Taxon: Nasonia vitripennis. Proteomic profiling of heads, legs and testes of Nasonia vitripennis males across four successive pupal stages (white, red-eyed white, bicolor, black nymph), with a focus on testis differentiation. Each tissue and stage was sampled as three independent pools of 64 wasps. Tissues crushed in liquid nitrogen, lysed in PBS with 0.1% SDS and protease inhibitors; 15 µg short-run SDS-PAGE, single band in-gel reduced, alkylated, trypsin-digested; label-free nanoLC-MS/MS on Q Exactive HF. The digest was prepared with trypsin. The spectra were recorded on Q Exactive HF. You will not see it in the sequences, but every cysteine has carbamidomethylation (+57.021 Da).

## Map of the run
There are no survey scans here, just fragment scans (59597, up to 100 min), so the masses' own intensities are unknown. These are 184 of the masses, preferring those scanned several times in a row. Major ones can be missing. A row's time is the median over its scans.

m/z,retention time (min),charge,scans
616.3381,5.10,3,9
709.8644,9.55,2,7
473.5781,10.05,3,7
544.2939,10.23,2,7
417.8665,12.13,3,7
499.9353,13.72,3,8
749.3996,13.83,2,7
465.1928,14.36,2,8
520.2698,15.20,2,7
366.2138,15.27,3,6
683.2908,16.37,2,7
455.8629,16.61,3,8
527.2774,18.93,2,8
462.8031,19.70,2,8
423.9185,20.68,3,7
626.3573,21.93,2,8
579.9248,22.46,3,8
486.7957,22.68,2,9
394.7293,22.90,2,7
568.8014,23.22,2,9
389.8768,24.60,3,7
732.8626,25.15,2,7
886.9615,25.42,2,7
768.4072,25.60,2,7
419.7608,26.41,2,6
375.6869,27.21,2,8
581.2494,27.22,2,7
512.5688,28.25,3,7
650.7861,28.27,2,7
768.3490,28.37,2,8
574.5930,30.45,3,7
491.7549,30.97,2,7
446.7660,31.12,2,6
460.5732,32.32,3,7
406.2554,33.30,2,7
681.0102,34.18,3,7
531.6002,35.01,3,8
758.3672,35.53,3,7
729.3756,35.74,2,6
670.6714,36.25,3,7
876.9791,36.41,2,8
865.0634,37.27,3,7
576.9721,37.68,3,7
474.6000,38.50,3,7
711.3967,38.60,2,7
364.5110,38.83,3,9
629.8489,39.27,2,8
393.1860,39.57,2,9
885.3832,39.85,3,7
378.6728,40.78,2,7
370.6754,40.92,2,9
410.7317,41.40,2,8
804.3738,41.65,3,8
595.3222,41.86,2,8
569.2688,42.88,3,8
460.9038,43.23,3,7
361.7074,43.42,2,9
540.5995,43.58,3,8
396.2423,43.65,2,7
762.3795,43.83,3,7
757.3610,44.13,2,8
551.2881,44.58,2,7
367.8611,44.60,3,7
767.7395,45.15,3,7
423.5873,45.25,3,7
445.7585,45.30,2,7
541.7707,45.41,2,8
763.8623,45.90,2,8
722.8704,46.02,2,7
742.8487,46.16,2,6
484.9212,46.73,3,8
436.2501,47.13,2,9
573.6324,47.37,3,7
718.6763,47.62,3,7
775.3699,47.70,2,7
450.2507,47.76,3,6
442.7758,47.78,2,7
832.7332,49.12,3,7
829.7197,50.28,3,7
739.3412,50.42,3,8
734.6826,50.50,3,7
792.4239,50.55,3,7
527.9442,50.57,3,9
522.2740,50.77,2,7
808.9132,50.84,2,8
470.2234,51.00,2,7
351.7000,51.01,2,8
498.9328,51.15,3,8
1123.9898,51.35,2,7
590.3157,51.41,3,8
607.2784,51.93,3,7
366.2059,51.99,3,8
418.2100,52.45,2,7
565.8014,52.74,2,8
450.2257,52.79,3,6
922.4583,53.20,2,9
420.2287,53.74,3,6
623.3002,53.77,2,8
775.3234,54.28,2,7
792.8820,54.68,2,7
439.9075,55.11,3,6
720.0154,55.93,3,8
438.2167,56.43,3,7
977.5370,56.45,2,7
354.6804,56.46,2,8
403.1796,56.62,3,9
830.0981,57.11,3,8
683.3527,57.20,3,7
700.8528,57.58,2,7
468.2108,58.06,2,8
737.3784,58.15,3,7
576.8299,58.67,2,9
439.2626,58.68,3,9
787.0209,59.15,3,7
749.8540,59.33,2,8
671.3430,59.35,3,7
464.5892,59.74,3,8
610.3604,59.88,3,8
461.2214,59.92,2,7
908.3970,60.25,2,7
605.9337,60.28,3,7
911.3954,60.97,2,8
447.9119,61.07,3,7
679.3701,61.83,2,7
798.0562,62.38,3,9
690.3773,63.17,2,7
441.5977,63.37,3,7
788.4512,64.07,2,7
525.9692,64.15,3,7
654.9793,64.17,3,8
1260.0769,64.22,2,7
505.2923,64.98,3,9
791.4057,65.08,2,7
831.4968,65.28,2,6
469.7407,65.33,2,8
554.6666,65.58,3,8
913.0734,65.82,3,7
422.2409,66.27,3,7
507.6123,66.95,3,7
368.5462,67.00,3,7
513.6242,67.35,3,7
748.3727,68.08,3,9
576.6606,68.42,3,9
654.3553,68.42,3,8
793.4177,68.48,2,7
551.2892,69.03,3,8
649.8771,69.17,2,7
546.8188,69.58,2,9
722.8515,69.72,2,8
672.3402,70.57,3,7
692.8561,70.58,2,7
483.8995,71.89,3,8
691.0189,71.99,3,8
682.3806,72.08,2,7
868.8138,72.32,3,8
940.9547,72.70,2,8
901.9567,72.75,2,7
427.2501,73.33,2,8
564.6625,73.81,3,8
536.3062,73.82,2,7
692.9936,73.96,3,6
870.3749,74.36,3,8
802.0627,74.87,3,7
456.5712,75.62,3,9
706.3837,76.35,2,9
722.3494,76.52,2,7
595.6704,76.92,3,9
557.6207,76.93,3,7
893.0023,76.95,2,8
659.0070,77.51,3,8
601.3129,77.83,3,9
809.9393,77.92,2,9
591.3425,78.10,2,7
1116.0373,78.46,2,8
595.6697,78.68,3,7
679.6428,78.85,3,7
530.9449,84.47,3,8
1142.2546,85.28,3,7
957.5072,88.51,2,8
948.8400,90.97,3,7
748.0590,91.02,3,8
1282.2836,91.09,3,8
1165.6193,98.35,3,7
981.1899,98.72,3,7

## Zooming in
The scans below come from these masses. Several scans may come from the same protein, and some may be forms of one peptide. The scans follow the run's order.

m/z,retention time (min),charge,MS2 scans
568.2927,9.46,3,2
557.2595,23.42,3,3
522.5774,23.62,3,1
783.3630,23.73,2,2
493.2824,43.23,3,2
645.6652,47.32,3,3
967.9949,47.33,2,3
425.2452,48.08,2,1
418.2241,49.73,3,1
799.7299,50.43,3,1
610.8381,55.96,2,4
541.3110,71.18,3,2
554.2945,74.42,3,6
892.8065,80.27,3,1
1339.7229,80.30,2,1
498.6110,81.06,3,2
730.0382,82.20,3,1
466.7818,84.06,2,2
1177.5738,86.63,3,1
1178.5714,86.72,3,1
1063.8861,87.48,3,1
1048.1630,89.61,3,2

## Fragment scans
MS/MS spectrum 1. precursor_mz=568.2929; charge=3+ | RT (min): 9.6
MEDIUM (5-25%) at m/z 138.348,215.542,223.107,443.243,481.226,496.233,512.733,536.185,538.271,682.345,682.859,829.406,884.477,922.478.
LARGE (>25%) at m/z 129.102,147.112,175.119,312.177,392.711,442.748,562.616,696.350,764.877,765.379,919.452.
Sequences that fit: no reliable match

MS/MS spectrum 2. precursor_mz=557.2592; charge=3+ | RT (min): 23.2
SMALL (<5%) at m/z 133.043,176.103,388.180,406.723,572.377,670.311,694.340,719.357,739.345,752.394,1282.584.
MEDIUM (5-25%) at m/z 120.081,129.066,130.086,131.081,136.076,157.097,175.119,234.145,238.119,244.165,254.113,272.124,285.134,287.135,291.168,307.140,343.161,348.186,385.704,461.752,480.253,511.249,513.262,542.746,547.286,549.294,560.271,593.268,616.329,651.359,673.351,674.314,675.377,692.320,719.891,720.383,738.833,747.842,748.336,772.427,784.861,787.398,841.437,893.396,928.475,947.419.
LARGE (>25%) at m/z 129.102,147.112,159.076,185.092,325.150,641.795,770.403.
Sequences that fit:
* TGQTPTHCIYYNSK: 99%
Protein: Glycine N-methyltransferase (A0A7M6UCS4)
Annotation: 129.102 y1-H2O, 130.086 y1-NH3, 131.081 a2, 133.043 immonium C(cam), 136.076 immonium Y, 147.112 y1, 159.076 b2, 234.145 y2, 287.135 b3, 348.186 y3, 388.180 b4, 511.249 y4, 542.746 y8++, 593.268 y9++, 641.795 y10++, 674.314 y5, 692.320 y11++, 747.842 y12-NH3++, 784.861 y13++, 787.398 y6, 947.419 y7, 1282.584 y10

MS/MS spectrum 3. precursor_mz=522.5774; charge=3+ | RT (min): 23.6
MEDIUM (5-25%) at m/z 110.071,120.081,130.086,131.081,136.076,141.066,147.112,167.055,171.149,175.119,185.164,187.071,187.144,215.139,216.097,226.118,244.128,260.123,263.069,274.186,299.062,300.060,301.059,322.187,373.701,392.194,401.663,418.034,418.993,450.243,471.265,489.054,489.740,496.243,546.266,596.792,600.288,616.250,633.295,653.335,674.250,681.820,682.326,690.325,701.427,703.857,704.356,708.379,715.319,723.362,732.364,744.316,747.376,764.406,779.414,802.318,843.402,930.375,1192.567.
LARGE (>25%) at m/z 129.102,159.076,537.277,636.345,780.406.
Sequences that fit:
* GEDKDEQQVSQFR: 99%
Protein: Glycine N-methyltransferase (A0A7M6UCS4)
Annotation: 120.081 immonium F, 159.076 a2, 175.119 y1, 187.071 b2, 322.187 y2, 373.701 y6-H2O++, 401.663 b7++, 450.243 y3, 537.277 y4, 636.345 y5, 681.820 y11-NH3++, 682.326 y11-NH3++ isotope, 690.325 y11++, 747.376 y6-NH3, 764.406 y6, 802.318 b7, 930.375 b8
Further peaks fit a co-eluting peptide: TGTITTFKDAHNMK, charge 3, m/z 522.26; its peaks: 147.112 y1, 260.123 b3, 392.194 y3, 600.288 y5, 715.319 y6

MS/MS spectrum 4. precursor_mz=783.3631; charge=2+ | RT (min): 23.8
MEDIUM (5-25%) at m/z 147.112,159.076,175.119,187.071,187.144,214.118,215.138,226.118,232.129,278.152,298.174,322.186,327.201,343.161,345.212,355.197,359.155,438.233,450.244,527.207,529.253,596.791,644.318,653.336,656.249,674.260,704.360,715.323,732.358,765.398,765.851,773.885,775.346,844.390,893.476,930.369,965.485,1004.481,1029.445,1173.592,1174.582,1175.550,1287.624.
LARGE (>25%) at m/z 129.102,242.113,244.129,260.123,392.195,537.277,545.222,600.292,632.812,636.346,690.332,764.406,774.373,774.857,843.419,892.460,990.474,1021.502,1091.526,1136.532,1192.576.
Same neutral mass as scan 3, at another charge and at about the same time. Recurring here: scan 3's b8, y1, y2, y3, y4, y5, y6 and y11++.
Sequences that fit:
* GEDKDEQQVSQFR: 99%
Protein: Glycine N-methyltransferase (A0A7M6UCS4)
Annotation: 159.076 a2, 175.119 y1, 187.071 b2, 244.129 int(DK), 322.186 y2, 359.155 int(DKD), 450.244 y3, 527.207 b5-H2O, 537.277 y4, 545.222 b5, 632.812 y10++, 636.346 y5, 656.249 b6-H2O, 674.260 b6, 690.332 y11++, 764.406 y6, 774.857 precursor-NH3++, 892.460 y7, 930.369 b8, 1004.481 y8-NH3, 1021.502 y8, 1029.445 b9, 1136.532 y9
Further peaks fit a co-eluting peptide: TGTITTFKDAHNMK, charge 2, m/z 782.89; its peaks: 147.112 y1, 260.123 b3, 278.152 y2, 392.195 y3, 529.253 y4, 600.292 y5, 965.485 b9, 990.474 y8, 1091.526 y9, 1173.592 b11, 1192.576 y10, 1287.624 b12

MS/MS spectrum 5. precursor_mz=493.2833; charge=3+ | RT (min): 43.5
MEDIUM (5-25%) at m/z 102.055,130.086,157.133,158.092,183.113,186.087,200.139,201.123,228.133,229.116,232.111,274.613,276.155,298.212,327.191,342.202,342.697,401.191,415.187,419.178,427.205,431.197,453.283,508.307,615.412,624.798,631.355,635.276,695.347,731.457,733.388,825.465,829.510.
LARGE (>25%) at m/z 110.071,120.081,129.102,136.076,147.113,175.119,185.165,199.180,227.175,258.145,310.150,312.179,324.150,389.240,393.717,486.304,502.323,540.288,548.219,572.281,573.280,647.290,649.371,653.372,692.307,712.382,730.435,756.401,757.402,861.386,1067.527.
Sequences that fit:
* CVKPGGLLLIDHR: 99%
Protein: Glycine N-methyltransferase (A0A7M6UCS4)
Annotation: 110.071 immonium H, 158.092 y1-NH3, 175.119 y1, 228.133 int(GGL), 232.111 a2, 312.179 y2, 327.191 y5++, 342.202 int(LID), 427.205 y3, 540.288 y4, 653.372 y5, 695.347 b7-NH3, 712.382 b7, 825.465 b8

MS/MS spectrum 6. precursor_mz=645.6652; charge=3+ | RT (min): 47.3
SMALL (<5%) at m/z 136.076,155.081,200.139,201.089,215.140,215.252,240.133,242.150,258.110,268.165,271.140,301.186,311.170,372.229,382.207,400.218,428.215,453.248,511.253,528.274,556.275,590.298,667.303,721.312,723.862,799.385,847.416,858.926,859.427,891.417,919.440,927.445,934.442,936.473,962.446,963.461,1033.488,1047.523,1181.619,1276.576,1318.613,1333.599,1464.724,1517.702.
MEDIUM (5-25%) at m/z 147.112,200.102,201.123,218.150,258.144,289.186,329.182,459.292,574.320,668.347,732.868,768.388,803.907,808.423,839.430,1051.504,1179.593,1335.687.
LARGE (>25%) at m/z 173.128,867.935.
Sequences that fit:
* SLGAAAEGVKDQYADGIAAK: 99%
Protein: Glycine N-methyltransferase (A0A7M6UCS4)
Annotation: 136.076 immonium Y, 147.112 y1, 173.128 a2, 200.102 int(GAA), 200.139 y2-H2O, 201.123 b2, 218.150 y2, 240.133 b3-H2O, 242.150 int(LGA), 258.110 int(AEG), 258.144 b3, 271.140 int(GAAA), 289.186 y3, 301.186 a4, 311.170 b4-H2O, 329.182 b4, 382.207 b5-H2O, 400.218 b5, 453.248 b6-H2O, 459.292 y5, 574.320 y6, 590.298 y11++, 668.347 y13++, 723.862 y14-H2O++, 732.868 y14++, 768.388 y15++, 803.907 y16++, 808.423 y8, 839.430 y17++, 858.926 y18-H2O++, 859.427 b18++, 867.935 y18++, 936.473 y9, 1033.488 y10-H2O, 1051.504 y10, 1179.593 y11, 1335.687 y13, 1464.724 y14

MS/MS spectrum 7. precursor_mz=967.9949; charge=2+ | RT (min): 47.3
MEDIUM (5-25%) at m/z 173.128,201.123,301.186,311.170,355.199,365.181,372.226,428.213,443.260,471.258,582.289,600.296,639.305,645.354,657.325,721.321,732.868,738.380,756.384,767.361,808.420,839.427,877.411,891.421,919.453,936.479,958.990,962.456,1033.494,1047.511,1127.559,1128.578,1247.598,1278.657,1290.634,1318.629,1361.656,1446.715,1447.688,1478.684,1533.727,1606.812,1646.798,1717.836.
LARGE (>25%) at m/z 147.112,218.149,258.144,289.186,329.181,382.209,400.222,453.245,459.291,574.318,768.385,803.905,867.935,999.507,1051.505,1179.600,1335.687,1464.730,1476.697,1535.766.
Same neutral mass as scan 6, in a different charge state and at about the same time. The peaks in common include that scan's y11, y13, y14, y14++, y15++, y16++, y17++ and y18++.
Sequences that fit:
* SLGAAAEGVKDQYADGIAAK: 99%
Protein: Glycine N-methyltransferase (A0A7M6UCS4)
Annotation: 147.112 y1, 173.128 a2, 201.123 b2, 218.149 y2, 258.144 b3, 289.186 y3, 301.186 a4, 311.170 b4-H2O, 329.181 b4, 372.226 a5, 382.209 b5-H2O, 400.222 b5, 443.260 a6, 453.245 b6-H2O, 459.291 y5, 471.258 b6, 574.318 y6, 582.289 b7-H2O, 600.296 b7, 639.305 b8-H2O, 645.354 y7, 657.325 b8, 732.868 y14++, 738.380 b9-H2O, 756.384 b9, 767.361 b16++, 768.385 y15++, 803.905 y16++, 808.420 y8, 839.427 y17++, 867.935 y18++, 919.453 y9-NH3, 936.479 y9, 958.990 precursor-H2O++, 999.507 b11, 1033.494 y10-H2O, 1051.505 y10, 1127.559 b12, 1179.600 y11, 1278.657 y12, 1290.634 b13, 1335.687 y13, 1361.656 b14, 1446.715 y14-H2O, 1464.730 y14, 1476.697 b15, 1533.727 b16, 1535.766 y15, 1606.812 y16, 1646.798 b17, 1717.836 b18

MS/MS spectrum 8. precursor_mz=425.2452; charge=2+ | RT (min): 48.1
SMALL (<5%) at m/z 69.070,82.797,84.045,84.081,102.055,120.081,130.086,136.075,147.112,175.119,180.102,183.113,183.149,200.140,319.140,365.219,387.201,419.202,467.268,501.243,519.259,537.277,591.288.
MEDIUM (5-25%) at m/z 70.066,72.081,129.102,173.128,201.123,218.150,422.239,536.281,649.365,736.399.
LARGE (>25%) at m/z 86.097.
Sequences that fit:
* ISLNGFAK: 99%
Protein: Glycine N-methyltransferase (A0A7M6UCS4)
Annotation: 84.081 immonium K-NH3, 86.097 immonium L/I, 120.081 immonium F, 129.102 y1-H2O, 130.086 y1-NH3, 147.112 y1, 173.128 a2, 183.113 b2-H2O, 200.140 y2-H2O, 201.123 b2, 218.150 y2, 319.140 int(NGF), 365.219 y3, 422.239 y4, 519.259 y5-NH3, 536.281 y5, 649.365 y6, 736.399 y7

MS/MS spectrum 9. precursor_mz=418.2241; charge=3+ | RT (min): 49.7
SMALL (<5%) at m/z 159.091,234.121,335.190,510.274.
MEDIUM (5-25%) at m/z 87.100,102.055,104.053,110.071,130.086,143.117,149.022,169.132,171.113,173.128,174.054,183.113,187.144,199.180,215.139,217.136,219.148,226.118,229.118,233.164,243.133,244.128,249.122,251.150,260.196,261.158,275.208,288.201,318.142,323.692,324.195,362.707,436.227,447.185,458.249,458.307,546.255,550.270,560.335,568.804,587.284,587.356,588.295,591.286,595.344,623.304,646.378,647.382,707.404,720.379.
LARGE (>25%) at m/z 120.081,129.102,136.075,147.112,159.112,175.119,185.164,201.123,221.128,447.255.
Sequences that fit:
* VW[Dioxidation]EVFIGDKK: 90%
Protein: Glycine N-methyltransferase (A0A7M6UCS4)
Annotation: 102.055 immonium E, 120.081 immonium F, 129.102 y1-H2O, 130.086 y1-NH3, 147.112 y1, 159.091 immonium W, 275.208 y2, 318.142 b2, 447.185 b3, 447.255 y4, 546.255 b4, 560.335 y5, 707.404 y6

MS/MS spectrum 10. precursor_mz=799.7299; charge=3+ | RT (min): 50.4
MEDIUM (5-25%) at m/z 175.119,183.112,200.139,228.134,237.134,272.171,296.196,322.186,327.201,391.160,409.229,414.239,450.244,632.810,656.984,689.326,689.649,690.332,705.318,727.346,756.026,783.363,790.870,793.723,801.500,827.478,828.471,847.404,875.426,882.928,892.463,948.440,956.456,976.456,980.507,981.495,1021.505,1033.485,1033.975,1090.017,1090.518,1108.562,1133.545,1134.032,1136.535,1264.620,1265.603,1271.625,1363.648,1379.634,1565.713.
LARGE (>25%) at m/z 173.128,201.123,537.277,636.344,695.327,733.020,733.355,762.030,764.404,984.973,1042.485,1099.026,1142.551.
Against scan 4, the neutral mass is about 831.46 Da heavier. Recurring here: scan 4's y4, y5, y6, y7, y8, y9, y10++ and y11++.
Sequences that fit:
* ISLN[Deamidated]GFAKGEDKDEQQVSQFR: 99%
Protein: Glycine N-methyltransferase (A0A7M6UCS4)
Annotation: 173.128 a2, 175.119 y1, 183.112 b2-H2O, 200.139 int(AK), 201.123 b2, 228.134 int(QV), 296.196 b3-H2O, 322.186 y2, 391.160 int(N[Deamidated]GFA), 450.244 y3, 537.277 y4, 632.810 y10++, 636.344 y5, 690.332 y11++, 695.327 y18+++, 733.020 y19+++, 733.355 y19+++ isotope, 762.030 y20+++, 764.404 y6, 783.363 y13++, 793.723 precursor-H2O+++, 847.404 y14++, 882.928 y15++, 892.463 y7, 956.456 y16++, 976.456 y17-NH3++, 984.973 y17++, 1021.505 y8, 1033.485 y18-H2O++, 1033.975 y18-NH3++, 1042.485 y18++, 1090.017 y19-H2O++, 1090.518 y19-NH3++, 1099.026 y19++, 1133.545 b11, 1134.032 y20-NH3++, 1136.535 y9, 1142.551 y20++, 1264.620 y10, 1565.713 y13

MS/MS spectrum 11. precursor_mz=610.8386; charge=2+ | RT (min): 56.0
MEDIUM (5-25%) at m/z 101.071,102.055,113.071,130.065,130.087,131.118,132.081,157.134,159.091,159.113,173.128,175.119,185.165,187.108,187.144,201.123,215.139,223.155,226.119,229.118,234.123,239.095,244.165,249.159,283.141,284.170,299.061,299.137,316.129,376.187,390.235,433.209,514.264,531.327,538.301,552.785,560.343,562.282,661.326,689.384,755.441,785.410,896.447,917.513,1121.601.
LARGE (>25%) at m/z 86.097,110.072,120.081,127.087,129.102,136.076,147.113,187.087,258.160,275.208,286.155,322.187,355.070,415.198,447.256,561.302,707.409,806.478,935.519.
Against scan 9, this peptide measures about 31.99 Da lighter. Recurring here: that scan's y1, y2, y4, y5 and y6. Moved by the same mass: scan 9's b2 to 286.155, b3 to 415.198, b4 to 514.264.
Sequences that fit:
* VWEVFIGDKK: 99%
Protein: Glycine N-methyltransferase (A0A7M6UCS4)
Annotation: 86.097 immonium L/I, 102.055 immonium E, 120.081 immonium F, 129.102 y1-H2O, 130.087 y1-NH3, 147.113 y1, 159.091 immonium W, 201.123 int(EV-CO), 229.118 int(EV), 258.160 a2, 275.208 y2, 286.155 b2, 316.129 int(WE), 376.187 int(EVF), 390.235 y3, 415.198 b3, 433.209 int(FIGD), 447.256 y4, 514.264 b4, 552.785 y9-NH3++, 560.343 y5, 561.302 y9++, 707.409 y6, 806.478 y7, 917.513 y8-H2O, 935.519 y8, 1121.601 y9

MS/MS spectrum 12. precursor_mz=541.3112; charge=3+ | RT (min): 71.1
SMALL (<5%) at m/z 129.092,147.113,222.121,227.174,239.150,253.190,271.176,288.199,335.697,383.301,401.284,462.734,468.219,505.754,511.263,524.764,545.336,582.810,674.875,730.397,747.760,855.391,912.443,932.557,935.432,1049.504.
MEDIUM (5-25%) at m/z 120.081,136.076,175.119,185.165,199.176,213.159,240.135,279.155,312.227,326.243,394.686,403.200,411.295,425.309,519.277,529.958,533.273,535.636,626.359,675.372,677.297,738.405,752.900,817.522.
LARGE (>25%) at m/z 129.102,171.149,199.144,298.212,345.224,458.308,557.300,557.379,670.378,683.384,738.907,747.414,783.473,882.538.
Sequences that fit:
* KQNYRDFLVGLLR: 99%
Protein: Glycine N-methyltransferase (A0A7M6UCS4)
Annotation: 120.081 b2-H2O++, 136.076 immonium Y, 175.119 y1, 185.165 int(LV-CO), 213.159 int(LV), 227.174 int(LL), 239.150 b2-H2O, 240.135 b2-NH3, 271.176 y2-NH3, 288.199 y2, 394.686 b6-NH3++, 401.284 y3, 403.200 b6++, 458.308 y4, 468.219 b7-NH3++, 524.764 b8-NH3++, 533.273 b8++, 535.636 precursor-NH3+++, 557.379 y5, 582.810 b9++, 626.359 y10++, 674.875 y11-NH3++, 683.384 y11++, 738.405 y12-H2O++, 738.907 y12-NH3++, 747.414 y12++, 817.522 y7, 932.557 y8, 935.432 b7-NH3
Further peaks fit a co-eluting peptide: VVVLLPDGIR, charge 2, m/z 540.84; its peaks: 199.144 b2, 298.212 b3, 345.224 y3, 411.295 b4, 557.300 y5, 783.473 y7, 882.538 y8

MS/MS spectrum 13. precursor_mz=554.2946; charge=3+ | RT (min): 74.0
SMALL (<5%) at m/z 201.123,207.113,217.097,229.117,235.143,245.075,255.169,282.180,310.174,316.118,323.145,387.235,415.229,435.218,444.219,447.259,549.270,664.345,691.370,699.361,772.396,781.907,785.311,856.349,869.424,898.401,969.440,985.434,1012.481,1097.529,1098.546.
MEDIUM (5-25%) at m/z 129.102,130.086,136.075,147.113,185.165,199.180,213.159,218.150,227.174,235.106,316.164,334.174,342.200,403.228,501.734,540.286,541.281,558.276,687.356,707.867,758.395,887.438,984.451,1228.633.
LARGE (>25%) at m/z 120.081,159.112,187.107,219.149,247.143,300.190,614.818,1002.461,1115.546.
Sequences that fit:
* VFSVLLDEAFHGQAK: 99%
Protein: Glycine N-methyltransferase (A0A7M6UCS4)
Annotation: 120.081 immonium F, 129.102 y1-H2O, 130.086 y1-NH3, 147.113 y1, 159.112 int(SV-CO), 185.165 int(VL-CO), 187.107 int(SV), 199.180 int(LL-CO), 201.123 y2-NH3, 207.113 int(FS-CO), 213.159 int(VL), 217.097 int(FS-H2O), 218.150 y2, 219.149 a2, 227.174 int(LL), 229.117 int(LD), 235.106 int(FS), 245.075 int(DE), 247.143 b2, 282.180 int(SVL-H2O), 300.190 int(SVL), 316.164 b3-H2O, 323.145 int(HGQ), 334.174 b3, 342.200 int(LLD), 403.228 y4, 415.229 b4-H2O, 435.218 y8-H2O++, 444.219 y8++, 447.259 int(FSVL), 501.734 y9++, 540.286 y5, 549.270 y10-H2O++, 558.276 y10++, 614.818 y11++, 664.345 y12++, 687.356 y6, 699.361 y13-NH3++, 707.867 y13++, 758.395 y7, 772.396 y14-H2O++, 869.424 y8-H2O, 887.438 y8, 984.451 y9-H2O, 985.434 y9-NH3, 1002.461 y9, 1097.529 y10-H2O, 1115.546 y10, 1228.633 y11

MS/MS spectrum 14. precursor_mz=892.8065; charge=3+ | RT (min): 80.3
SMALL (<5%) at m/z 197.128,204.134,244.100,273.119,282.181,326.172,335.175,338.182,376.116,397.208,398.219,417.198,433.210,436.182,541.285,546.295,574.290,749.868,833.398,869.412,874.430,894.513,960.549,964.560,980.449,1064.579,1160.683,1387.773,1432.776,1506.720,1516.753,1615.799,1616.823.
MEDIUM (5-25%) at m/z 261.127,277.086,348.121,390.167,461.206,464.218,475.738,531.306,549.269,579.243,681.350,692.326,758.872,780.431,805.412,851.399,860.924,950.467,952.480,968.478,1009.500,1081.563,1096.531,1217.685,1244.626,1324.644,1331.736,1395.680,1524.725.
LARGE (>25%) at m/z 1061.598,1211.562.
Sequences that fit:
* HTQSINTSVLYTNGVPALVTLEYR: 99%
Protein: Glycine N-methyltransferase (A0A7M6UCS4)
Annotation: 197.128 int(VP), 273.119 int(TNG), 282.181 int(PAL), 338.182 y2, 436.182 int(YTNG), 475.738 b9-H2O++, 531.306 y9++, 541.285 b10++, 549.269 b5-H2O, 681.350 y5, 749.868 b14-H2O++, 758.872 b14++, 780.431 y6, 851.399 b8-H2O, 869.412 b8, 950.467 b9-H2O, 964.560 y8, 968.478 b9, 1061.598 y9, 1081.563 b10, 1160.683 y10, 1217.685 y11, 1244.626 b11, 1331.736 y12, 1432.776 y13, 1516.753 b14, 1615.799 b15
Further peaks fit a co-eluting peptide: IM[Oxidation]EAIDSGFIIDEMGK, charge 2, m/z 892.92; its peaks: 204.134 y2, 261.127 b2, 335.175 y3, 390.167 b3, 461.206 b4, 464.218 y4, 574.290 b5, 579.243 y5, 692.326 y6, 805.412 y7, 952.480 y8, 1009.500 y9, 1096.531 y10, 1211.562 y11, 1324.644 y12, 1395.680 y13, 1524.725 y14

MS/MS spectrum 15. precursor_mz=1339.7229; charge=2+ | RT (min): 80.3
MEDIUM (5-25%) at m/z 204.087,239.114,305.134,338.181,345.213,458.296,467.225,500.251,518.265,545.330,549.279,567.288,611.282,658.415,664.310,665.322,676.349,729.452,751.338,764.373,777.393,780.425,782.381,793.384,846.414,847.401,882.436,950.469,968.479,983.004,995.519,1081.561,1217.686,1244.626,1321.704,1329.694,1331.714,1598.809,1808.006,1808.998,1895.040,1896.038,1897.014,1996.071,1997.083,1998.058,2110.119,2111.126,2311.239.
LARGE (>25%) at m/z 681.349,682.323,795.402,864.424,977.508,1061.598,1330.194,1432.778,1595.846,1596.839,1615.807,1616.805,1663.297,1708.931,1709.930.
Sequences that fit:
* HTQSINTSVLYTNGVPALVTLEYR picked at isotope +2: 90%
Protein: Glycine N-methyltransferase (A0A7M6UCS4)
Annotation: 239.114 b2, 338.181 y2, 467.225 y3, 549.279 b5-H2O, 567.288 b5, 664.310 b6-NH3, 681.349 y5, 764.373 b7-H2O, 780.425 y6, 782.381 b7, 950.469 b9-H2O, 968.479 b9, 1061.598 y9, 1081.561 b10, 1217.686 y11, 1244.626 b11, 1329.694 precursor-H2O++, 1330.194 precursor-NH3++, 1432.778 y13, 1595.846 y14, 1596.839 y14 isotope, 1615.807 b15, 1616.805 b15 isotope, 1708.931 y15, 1709.930 y15 isotope, 1808.006 y16, 1808.998 y16 isotope, 1895.040 y17, 1896.038 y17 isotope, 2110.119 y19, 2111.126 y19 isotope

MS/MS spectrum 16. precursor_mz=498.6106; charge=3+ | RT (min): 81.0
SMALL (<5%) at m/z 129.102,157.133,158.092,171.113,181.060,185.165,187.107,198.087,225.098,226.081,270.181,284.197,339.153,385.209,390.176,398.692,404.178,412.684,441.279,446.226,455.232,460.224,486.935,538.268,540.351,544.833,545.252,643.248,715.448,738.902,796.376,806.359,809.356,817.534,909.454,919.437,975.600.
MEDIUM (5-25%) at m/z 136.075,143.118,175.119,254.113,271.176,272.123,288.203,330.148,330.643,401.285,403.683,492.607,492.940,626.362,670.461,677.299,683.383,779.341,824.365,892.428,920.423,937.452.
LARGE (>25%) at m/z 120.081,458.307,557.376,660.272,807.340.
Compared with scan 12, the neutral mass is about 128.10 Da lighter. Shared peaks include that scan's y1, y2, y3, y4, y5, y7, y10++ and y11++. Moved by the same mass, divided by the ion's charge: that scan's b6++ to 339.153 (b5++ here).
Sequences that fit:
* QNYRDFLVGLLR: 99%
Protein: Glycine N-methyltransferase (A0A7M6UCS4)
Annotation: 120.081 immonium F, 136.075 immonium Y, 143.118 int(GL-CO), 158.092 y1-NH3, 171.113 int(GL), 175.119 y1, 225.098 b2-H2O, 226.081 b2-NH3, 270.181 int(LVG), 271.176 y2-NH3, 284.197 int(GLL), 288.203 y2, 330.148 b5-H2O++, 330.643 b5-NH3++, 339.153 b5++, 401.285 y3, 403.683 b6-H2O++, 404.178 b6-NH3++, 412.684 b6++, 441.279 y4-NH3, 458.307 y4, 460.224 b7-H2O++, 492.607 precursor-H2O+++, 492.940 precursor-NH3+++, 538.268 b9-H2O++, 540.351 y5-NH3, 544.833 y9++, 557.376 y5, 626.362 y10++, 660.272 b5-NH3, 670.461 y6, 677.299 b5, 683.383 y11++, 796.376 a6, 806.359 b6-H2O, 807.340 b6-NH3, 817.534 y7, 824.365 b6, 909.454 a7, 919.437 b7-H2O, 920.423 b7-NH3, 937.452 b7

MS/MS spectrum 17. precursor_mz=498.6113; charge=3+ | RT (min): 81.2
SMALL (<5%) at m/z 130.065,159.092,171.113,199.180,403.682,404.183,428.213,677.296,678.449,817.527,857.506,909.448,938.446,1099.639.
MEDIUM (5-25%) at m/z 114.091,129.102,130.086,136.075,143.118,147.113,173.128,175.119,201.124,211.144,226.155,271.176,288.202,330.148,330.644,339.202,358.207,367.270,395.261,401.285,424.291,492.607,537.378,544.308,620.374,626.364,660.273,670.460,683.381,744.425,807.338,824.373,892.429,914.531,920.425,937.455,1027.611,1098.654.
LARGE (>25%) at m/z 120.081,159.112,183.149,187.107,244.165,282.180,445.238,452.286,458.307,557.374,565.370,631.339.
Same precursor as scan 16 and at about the same time. Shared peaks include that scan's y2, y3, y4, y5, y6, y7, y10++ and y11++.
Sequences that fit:
* QNYRDFLVGLLR: 99%
Protein: Glycine N-methyltransferase (A0A7M6UCS4)
Annotation: 120.081 immonium F, 136.075 immonium Y, 175.119 y1, 271.176 y2-NH3, 288.202 y2, 330.148 b5-H2O++, 330.644 b5-NH3++, 401.285 y3, 403.682 b6-H2O++, 458.307 y4, 492.607 precursor-H2O+++, 557.374 y5, 626.364 y10++, 660.273 b5-NH3, 670.460 y6, 677.296 b5, 683.381 y11++, 807.338 b6-NH3, 817.527 y7, 824.373 b6, 920.425 b7-NH3, 937.455 b7
Further peaks fit a co-eluting peptide: SVPLALGLISVSNPK, charge 3, m/z 498.97; its peaks: 147.113 y1, 187.107 b2, 244.165 y2, 358.207 y3, 445.238 y4, 544.308 y5, 631.339 y6, 744.425 y7, 857.506 y8, 914.531 y9, 1027.611 y10, 1098.654 y11

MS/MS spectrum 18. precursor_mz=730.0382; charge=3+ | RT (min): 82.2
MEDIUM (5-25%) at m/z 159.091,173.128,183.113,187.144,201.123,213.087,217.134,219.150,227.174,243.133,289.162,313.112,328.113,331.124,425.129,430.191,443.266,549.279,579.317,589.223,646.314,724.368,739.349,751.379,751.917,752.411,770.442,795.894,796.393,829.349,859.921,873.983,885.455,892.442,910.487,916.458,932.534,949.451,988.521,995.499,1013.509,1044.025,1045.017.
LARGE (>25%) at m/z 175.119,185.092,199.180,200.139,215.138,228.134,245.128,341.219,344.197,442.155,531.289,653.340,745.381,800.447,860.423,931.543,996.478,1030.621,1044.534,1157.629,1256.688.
Sequences that fit:
* DPDNFPFVVLGNKVDLENR: 99%
Protein: Rab7 (100114458, K7IQZ8)
Annotation: 175.119 y1, 185.092 a2, 213.087 b2, 289.162 y2, 328.113 b3, 344.197 int(PFV), 425.129 b4-NH3, 442.155 b4, 443.266 int(PFVV), 531.289 y4, 579.317 y10++, 589.223 b5, 646.314 y5, 724.368 precursor-NH3+++, 745.381 y6, 751.917 y13++, 752.411 y13++ isotope, 800.447 y14++, 873.983 y15++, 988.521 y17++, 1044.534 y9, 1157.629 y10, 1256.688 y11

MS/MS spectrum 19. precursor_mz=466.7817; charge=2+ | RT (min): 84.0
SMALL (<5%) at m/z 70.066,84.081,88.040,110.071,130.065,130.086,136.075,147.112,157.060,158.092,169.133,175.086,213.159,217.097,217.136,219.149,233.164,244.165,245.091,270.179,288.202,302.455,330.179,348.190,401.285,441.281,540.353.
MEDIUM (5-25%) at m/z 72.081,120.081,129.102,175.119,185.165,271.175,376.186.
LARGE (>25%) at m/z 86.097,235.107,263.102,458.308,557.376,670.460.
Compared with scan 16, the neutral mass is about 561.26 Da lighter. Shared peaks include scan 16's y1, y2, y3, y4, y5 and y6. Shifted by that mass: scan 16's b6 to 263.102 (b2 here), b7 to 376.186 (b3 here).
Sequences that fit:
* DFLVGLLR: 99%
Protein: Glycine N-methyltransferase (A0A7M6UCS4)
Annotation: 72.081 immonium V, 86.097 immonium L/I, 88.040 a1, 120.081 immonium F, 158.092 y1-NH3, 175.119 y1, 185.165 int(LV-CO), 213.159 int(LV), 235.107 a2, 245.091 b2-H2O, 263.102 b2, 270.179 int(LVG), 271.175 y2-NH3, 288.202 y2, 348.190 a3, 376.186 b3, 401.285 y3, 441.281 y4-NH3, 458.308 y4, 540.353 y5-NH3, 557.376 y5, 670.460 y6

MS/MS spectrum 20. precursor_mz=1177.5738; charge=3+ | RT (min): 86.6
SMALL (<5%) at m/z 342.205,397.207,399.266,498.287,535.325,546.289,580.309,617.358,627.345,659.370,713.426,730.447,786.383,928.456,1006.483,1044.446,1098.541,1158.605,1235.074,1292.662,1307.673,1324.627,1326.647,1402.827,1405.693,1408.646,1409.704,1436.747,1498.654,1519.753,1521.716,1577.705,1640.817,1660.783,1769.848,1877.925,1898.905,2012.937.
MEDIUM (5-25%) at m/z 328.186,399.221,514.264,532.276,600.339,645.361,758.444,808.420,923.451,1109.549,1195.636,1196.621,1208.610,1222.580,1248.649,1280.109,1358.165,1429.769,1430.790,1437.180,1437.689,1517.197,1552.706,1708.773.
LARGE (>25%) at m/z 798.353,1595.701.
Sequences that fit:
* VLDVACGTGVDSTMLLEEGFEVVSVDASDKM[Oxidation]LK: 99%
Protein: Glycine N-methyltransferase (A0A7M6UCS4)
Annotation: 328.186 b3, 399.221 int(LDVA), 498.287 b5, 535.325 y4, 808.420 y7, 923.451 y8, 1006.483 y18++, 1109.549 y10, 1208.610 y11, 1222.580 y22++, 1280.109 y23++, 1307.673 y12, 1358.165 y25++, 1436.747 y13, 1437.180 y27++, 1437.689 y27++ isotope, 1517.197 y28++, 1552.706 y29++, 1640.817 y15, 1769.848 y16, 1898.905 y17

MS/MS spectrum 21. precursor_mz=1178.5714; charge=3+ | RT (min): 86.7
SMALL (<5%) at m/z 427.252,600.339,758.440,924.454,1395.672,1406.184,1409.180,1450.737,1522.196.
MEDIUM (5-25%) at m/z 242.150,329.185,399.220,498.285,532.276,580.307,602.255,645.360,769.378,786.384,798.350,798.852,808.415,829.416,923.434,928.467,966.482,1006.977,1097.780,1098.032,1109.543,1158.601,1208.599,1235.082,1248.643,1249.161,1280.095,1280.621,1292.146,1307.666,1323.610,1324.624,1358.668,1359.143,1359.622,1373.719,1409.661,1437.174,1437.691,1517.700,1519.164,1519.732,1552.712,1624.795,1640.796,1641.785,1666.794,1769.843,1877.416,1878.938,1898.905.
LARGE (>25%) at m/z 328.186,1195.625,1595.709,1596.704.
Sequences that fit:
* VLDVACGTGVDSTMLLEEGFEVVSVDASDKM[Oxidation]LK picked at isotope +3: 90%
Protein: Glycine N-methyltransferase (A0A7M6UCS4)
Annotation: 328.186 b3, 399.220 int(LDVA), 427.252 b4, 498.285 b5, 808.415 y7, 923.434 y8, 1109.543 y10, 1208.599 y11, 1280.095 y23++, 1307.666 y12, 1437.174 y27++, 1519.732 b15, 1552.712 y29++, 1640.796 y15, 1641.785 y15 isotope, 1769.843 y16, 1898.905 y17

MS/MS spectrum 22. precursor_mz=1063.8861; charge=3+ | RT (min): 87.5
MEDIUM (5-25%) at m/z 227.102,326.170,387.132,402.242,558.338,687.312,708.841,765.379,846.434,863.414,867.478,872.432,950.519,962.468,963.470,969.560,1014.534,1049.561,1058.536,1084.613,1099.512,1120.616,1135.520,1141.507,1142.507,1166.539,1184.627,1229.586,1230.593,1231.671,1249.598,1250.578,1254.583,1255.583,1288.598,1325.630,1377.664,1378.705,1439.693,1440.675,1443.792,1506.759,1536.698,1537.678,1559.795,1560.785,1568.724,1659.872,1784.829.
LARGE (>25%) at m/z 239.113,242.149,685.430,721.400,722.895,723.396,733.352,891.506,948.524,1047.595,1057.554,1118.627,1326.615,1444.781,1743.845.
Sequences that fit:
* HTIYGDFKPLDEIVDPGFYIHVLEKIE picked at isotope +2: 90%
Protein: Glycine N-methyltransferase (A0A7M6UCS4)
Annotation: 239.113 b2, 326.170 int(PLD), 687.312 b6, 708.841 b12++, 722.895 y12++, 723.396 y12++ isotope, 765.379 b13++, 863.414 b15-H2O++, 867.478 y7, 872.432 b15++, 962.468 b8, 963.470 b8 isotope, 1057.554 precursor-NH3+++, 1229.586 b21++, 1444.781 y12, 1559.795 y13, 1560.785 y13 isotope, 1743.845 b15

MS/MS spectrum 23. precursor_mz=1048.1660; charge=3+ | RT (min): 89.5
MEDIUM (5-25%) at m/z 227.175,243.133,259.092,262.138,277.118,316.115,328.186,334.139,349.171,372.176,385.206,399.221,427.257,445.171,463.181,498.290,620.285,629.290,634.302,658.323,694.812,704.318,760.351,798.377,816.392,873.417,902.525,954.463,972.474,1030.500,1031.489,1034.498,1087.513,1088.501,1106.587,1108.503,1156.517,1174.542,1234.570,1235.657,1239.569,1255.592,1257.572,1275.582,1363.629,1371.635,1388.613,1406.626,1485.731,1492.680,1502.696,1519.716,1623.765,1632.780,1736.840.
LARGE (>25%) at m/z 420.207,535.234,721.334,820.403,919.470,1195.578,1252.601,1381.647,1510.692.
Compared with scan 20, the neutral mass is about 388.22 Da lighter. Shared peaks include that scan's b3 and b5. Moved by the same mass: scan 20's y7 to 420.207 (y4 here), y8 to 535.234 (y5 here), y10 to 721.334 (y7 here), y11 to 820.403 (y8 here), y12 to 919.470 (y9 here).
Sequences that fit:
* VLDVACGTGVDSTMLLEEGFEVVSVDASDK: 99%
Protein: Glycine N-methyltransferase (A0A7M6UCS4)
Annotation: 227.175 int(LL), 243.133 int(LE), 259.092 int(EE), 262.138 y2, 277.118 int(FE), 316.115 int(EEG), 328.186 b3, 334.139 int(EGF), 349.171 y3, 372.176 int(LEE), 399.221 int(LDVA), 420.207 y4, 427.257 b4, 463.181 int(EEGF), 498.290 b5, 535.234 y5, 634.302 y6, 658.323 b6, 704.318 y7-NH3, 721.334 y7, 798.377 b8-H2O, 816.392 b8, 820.403 y8, 873.417 b9, 919.470 y9, 954.463 b10-H2O, 972.474 b10, 1030.500 y10-H2O, 1031.489 y10-NH3, 1087.513 b11, 1156.517 b12-H2O, 1174.542 b12, 1195.578 y11, 1234.570 y24-NH3++, 1252.601 y12, 1257.572 b13-H2O, 1275.582 b13, 1363.629 y13-H2O, 1381.647 y13, 1388.613 b14-H2O, 1406.626 b14, 1492.680 y14-H2O, 1510.692 y14, 1519.716 b15, 1623.765 y15, 1632.780 b16, 1736.840 y16

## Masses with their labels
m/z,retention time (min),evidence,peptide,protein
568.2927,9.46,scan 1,unknown,-
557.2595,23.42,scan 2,TGQTPTHCIYYNSK,Glycine N-methyltransferase (A0A7M6UCS4)
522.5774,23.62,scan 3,GEDKDEQQVSQFR,Glycine N-methyltransferase (A0A7M6UCS4)
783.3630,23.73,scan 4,GEDKDEQQVSQFR,Glycine N-methyltransferase (A0A7M6UCS4)
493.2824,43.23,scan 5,CVKPGGLLLIDHR,Glycine N-methyltransferase (A0A7M6UCS4)
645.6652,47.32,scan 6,SLGAAAEGVKDQYADGIAAK,Glycine N-methyltransferase (A0A7M6UCS4)
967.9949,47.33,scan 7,SLGAAAEGVKDQYADGIAAK,Glycine N-methyltransferase (A0A7M6UCS4)
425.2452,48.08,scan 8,ISLNGFAK,Glycine N-methyltransferase (A0A7M6UCS4)
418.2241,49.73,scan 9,VW[Dioxidation]EVFIGDKK,Glycine N-methyltransferase (A0A7M6UCS4)
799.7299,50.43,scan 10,ISLN[Deamidated]GFAKGEDKDEQQVSQFR,Glycine N-methyltransferase (A0A7M6UCS4)
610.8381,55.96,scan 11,VWEVFIGDKK,Glycine N-methyltransferase (A0A7M6UCS4)
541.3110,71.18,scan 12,KQNYRDFLVGLLR,Glycine N-methyltransferase (A0A7M6UCS4)
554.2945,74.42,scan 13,VFSVLLDEAFHGQAK,Glycine N-methyltransferase (A0A7M6UCS4)
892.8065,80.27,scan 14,HTQSINTSVLYTNGVPALVTLEYR,Glycine N-methyltransferase (A0A7M6UCS4)
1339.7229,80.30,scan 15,HTQSINTSVLYTNGVPALVTLEYR picked at isotope +2,Glycine N-methyltransferase (A0A7M6UCS4)
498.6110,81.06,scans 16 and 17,QNYRDFLVGLLR,Glycine N-methyltransferase (A0A7M6UCS4)
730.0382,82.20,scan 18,DPDNFPFVVLGNKVDLENR,Rab7 (K7IQZ8)
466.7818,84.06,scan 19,DFLVGLLR,Glycine N-methyltransferase (A0A7M6UCS4)
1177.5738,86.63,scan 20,VLDVACGTGVDSTMLLEEGFEVVSVDASDKM[Oxidation]LK,Glycine N-methyltransferase (A0A7M6UCS4)
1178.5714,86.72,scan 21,VLDVACGTGVDSTMLLEEGFEVVSVDASDKM[Oxidation]LK picked at isotope +3,Glycine N-methyltransferase (A0A7M6UCS4)
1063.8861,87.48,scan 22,HTIYGDFKPLDEIVDPGFYIHVLEKIE picked at isotope +2,Glycine N-methyltransferase (A0A7M6UCS4)
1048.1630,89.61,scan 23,VLDVACGTGVDSTMLLEEGFEVVSVDASDK,Glycine N-methyltransferase (A0A7M6UCS4)

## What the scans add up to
- Scans 2, 3, 4, 5, 6, 7, 8, 9, 10, 11, 12, 13, 14, 15, 16, 17, 19, 20, 21, 22 and 23: 15 peptides of Glycine N-methyltransferase (A0A7M6UCS4). These scans cover residues 9-38, 41-53, 60-92, 165-177, 185-243 and 253-294 of its 294 residues.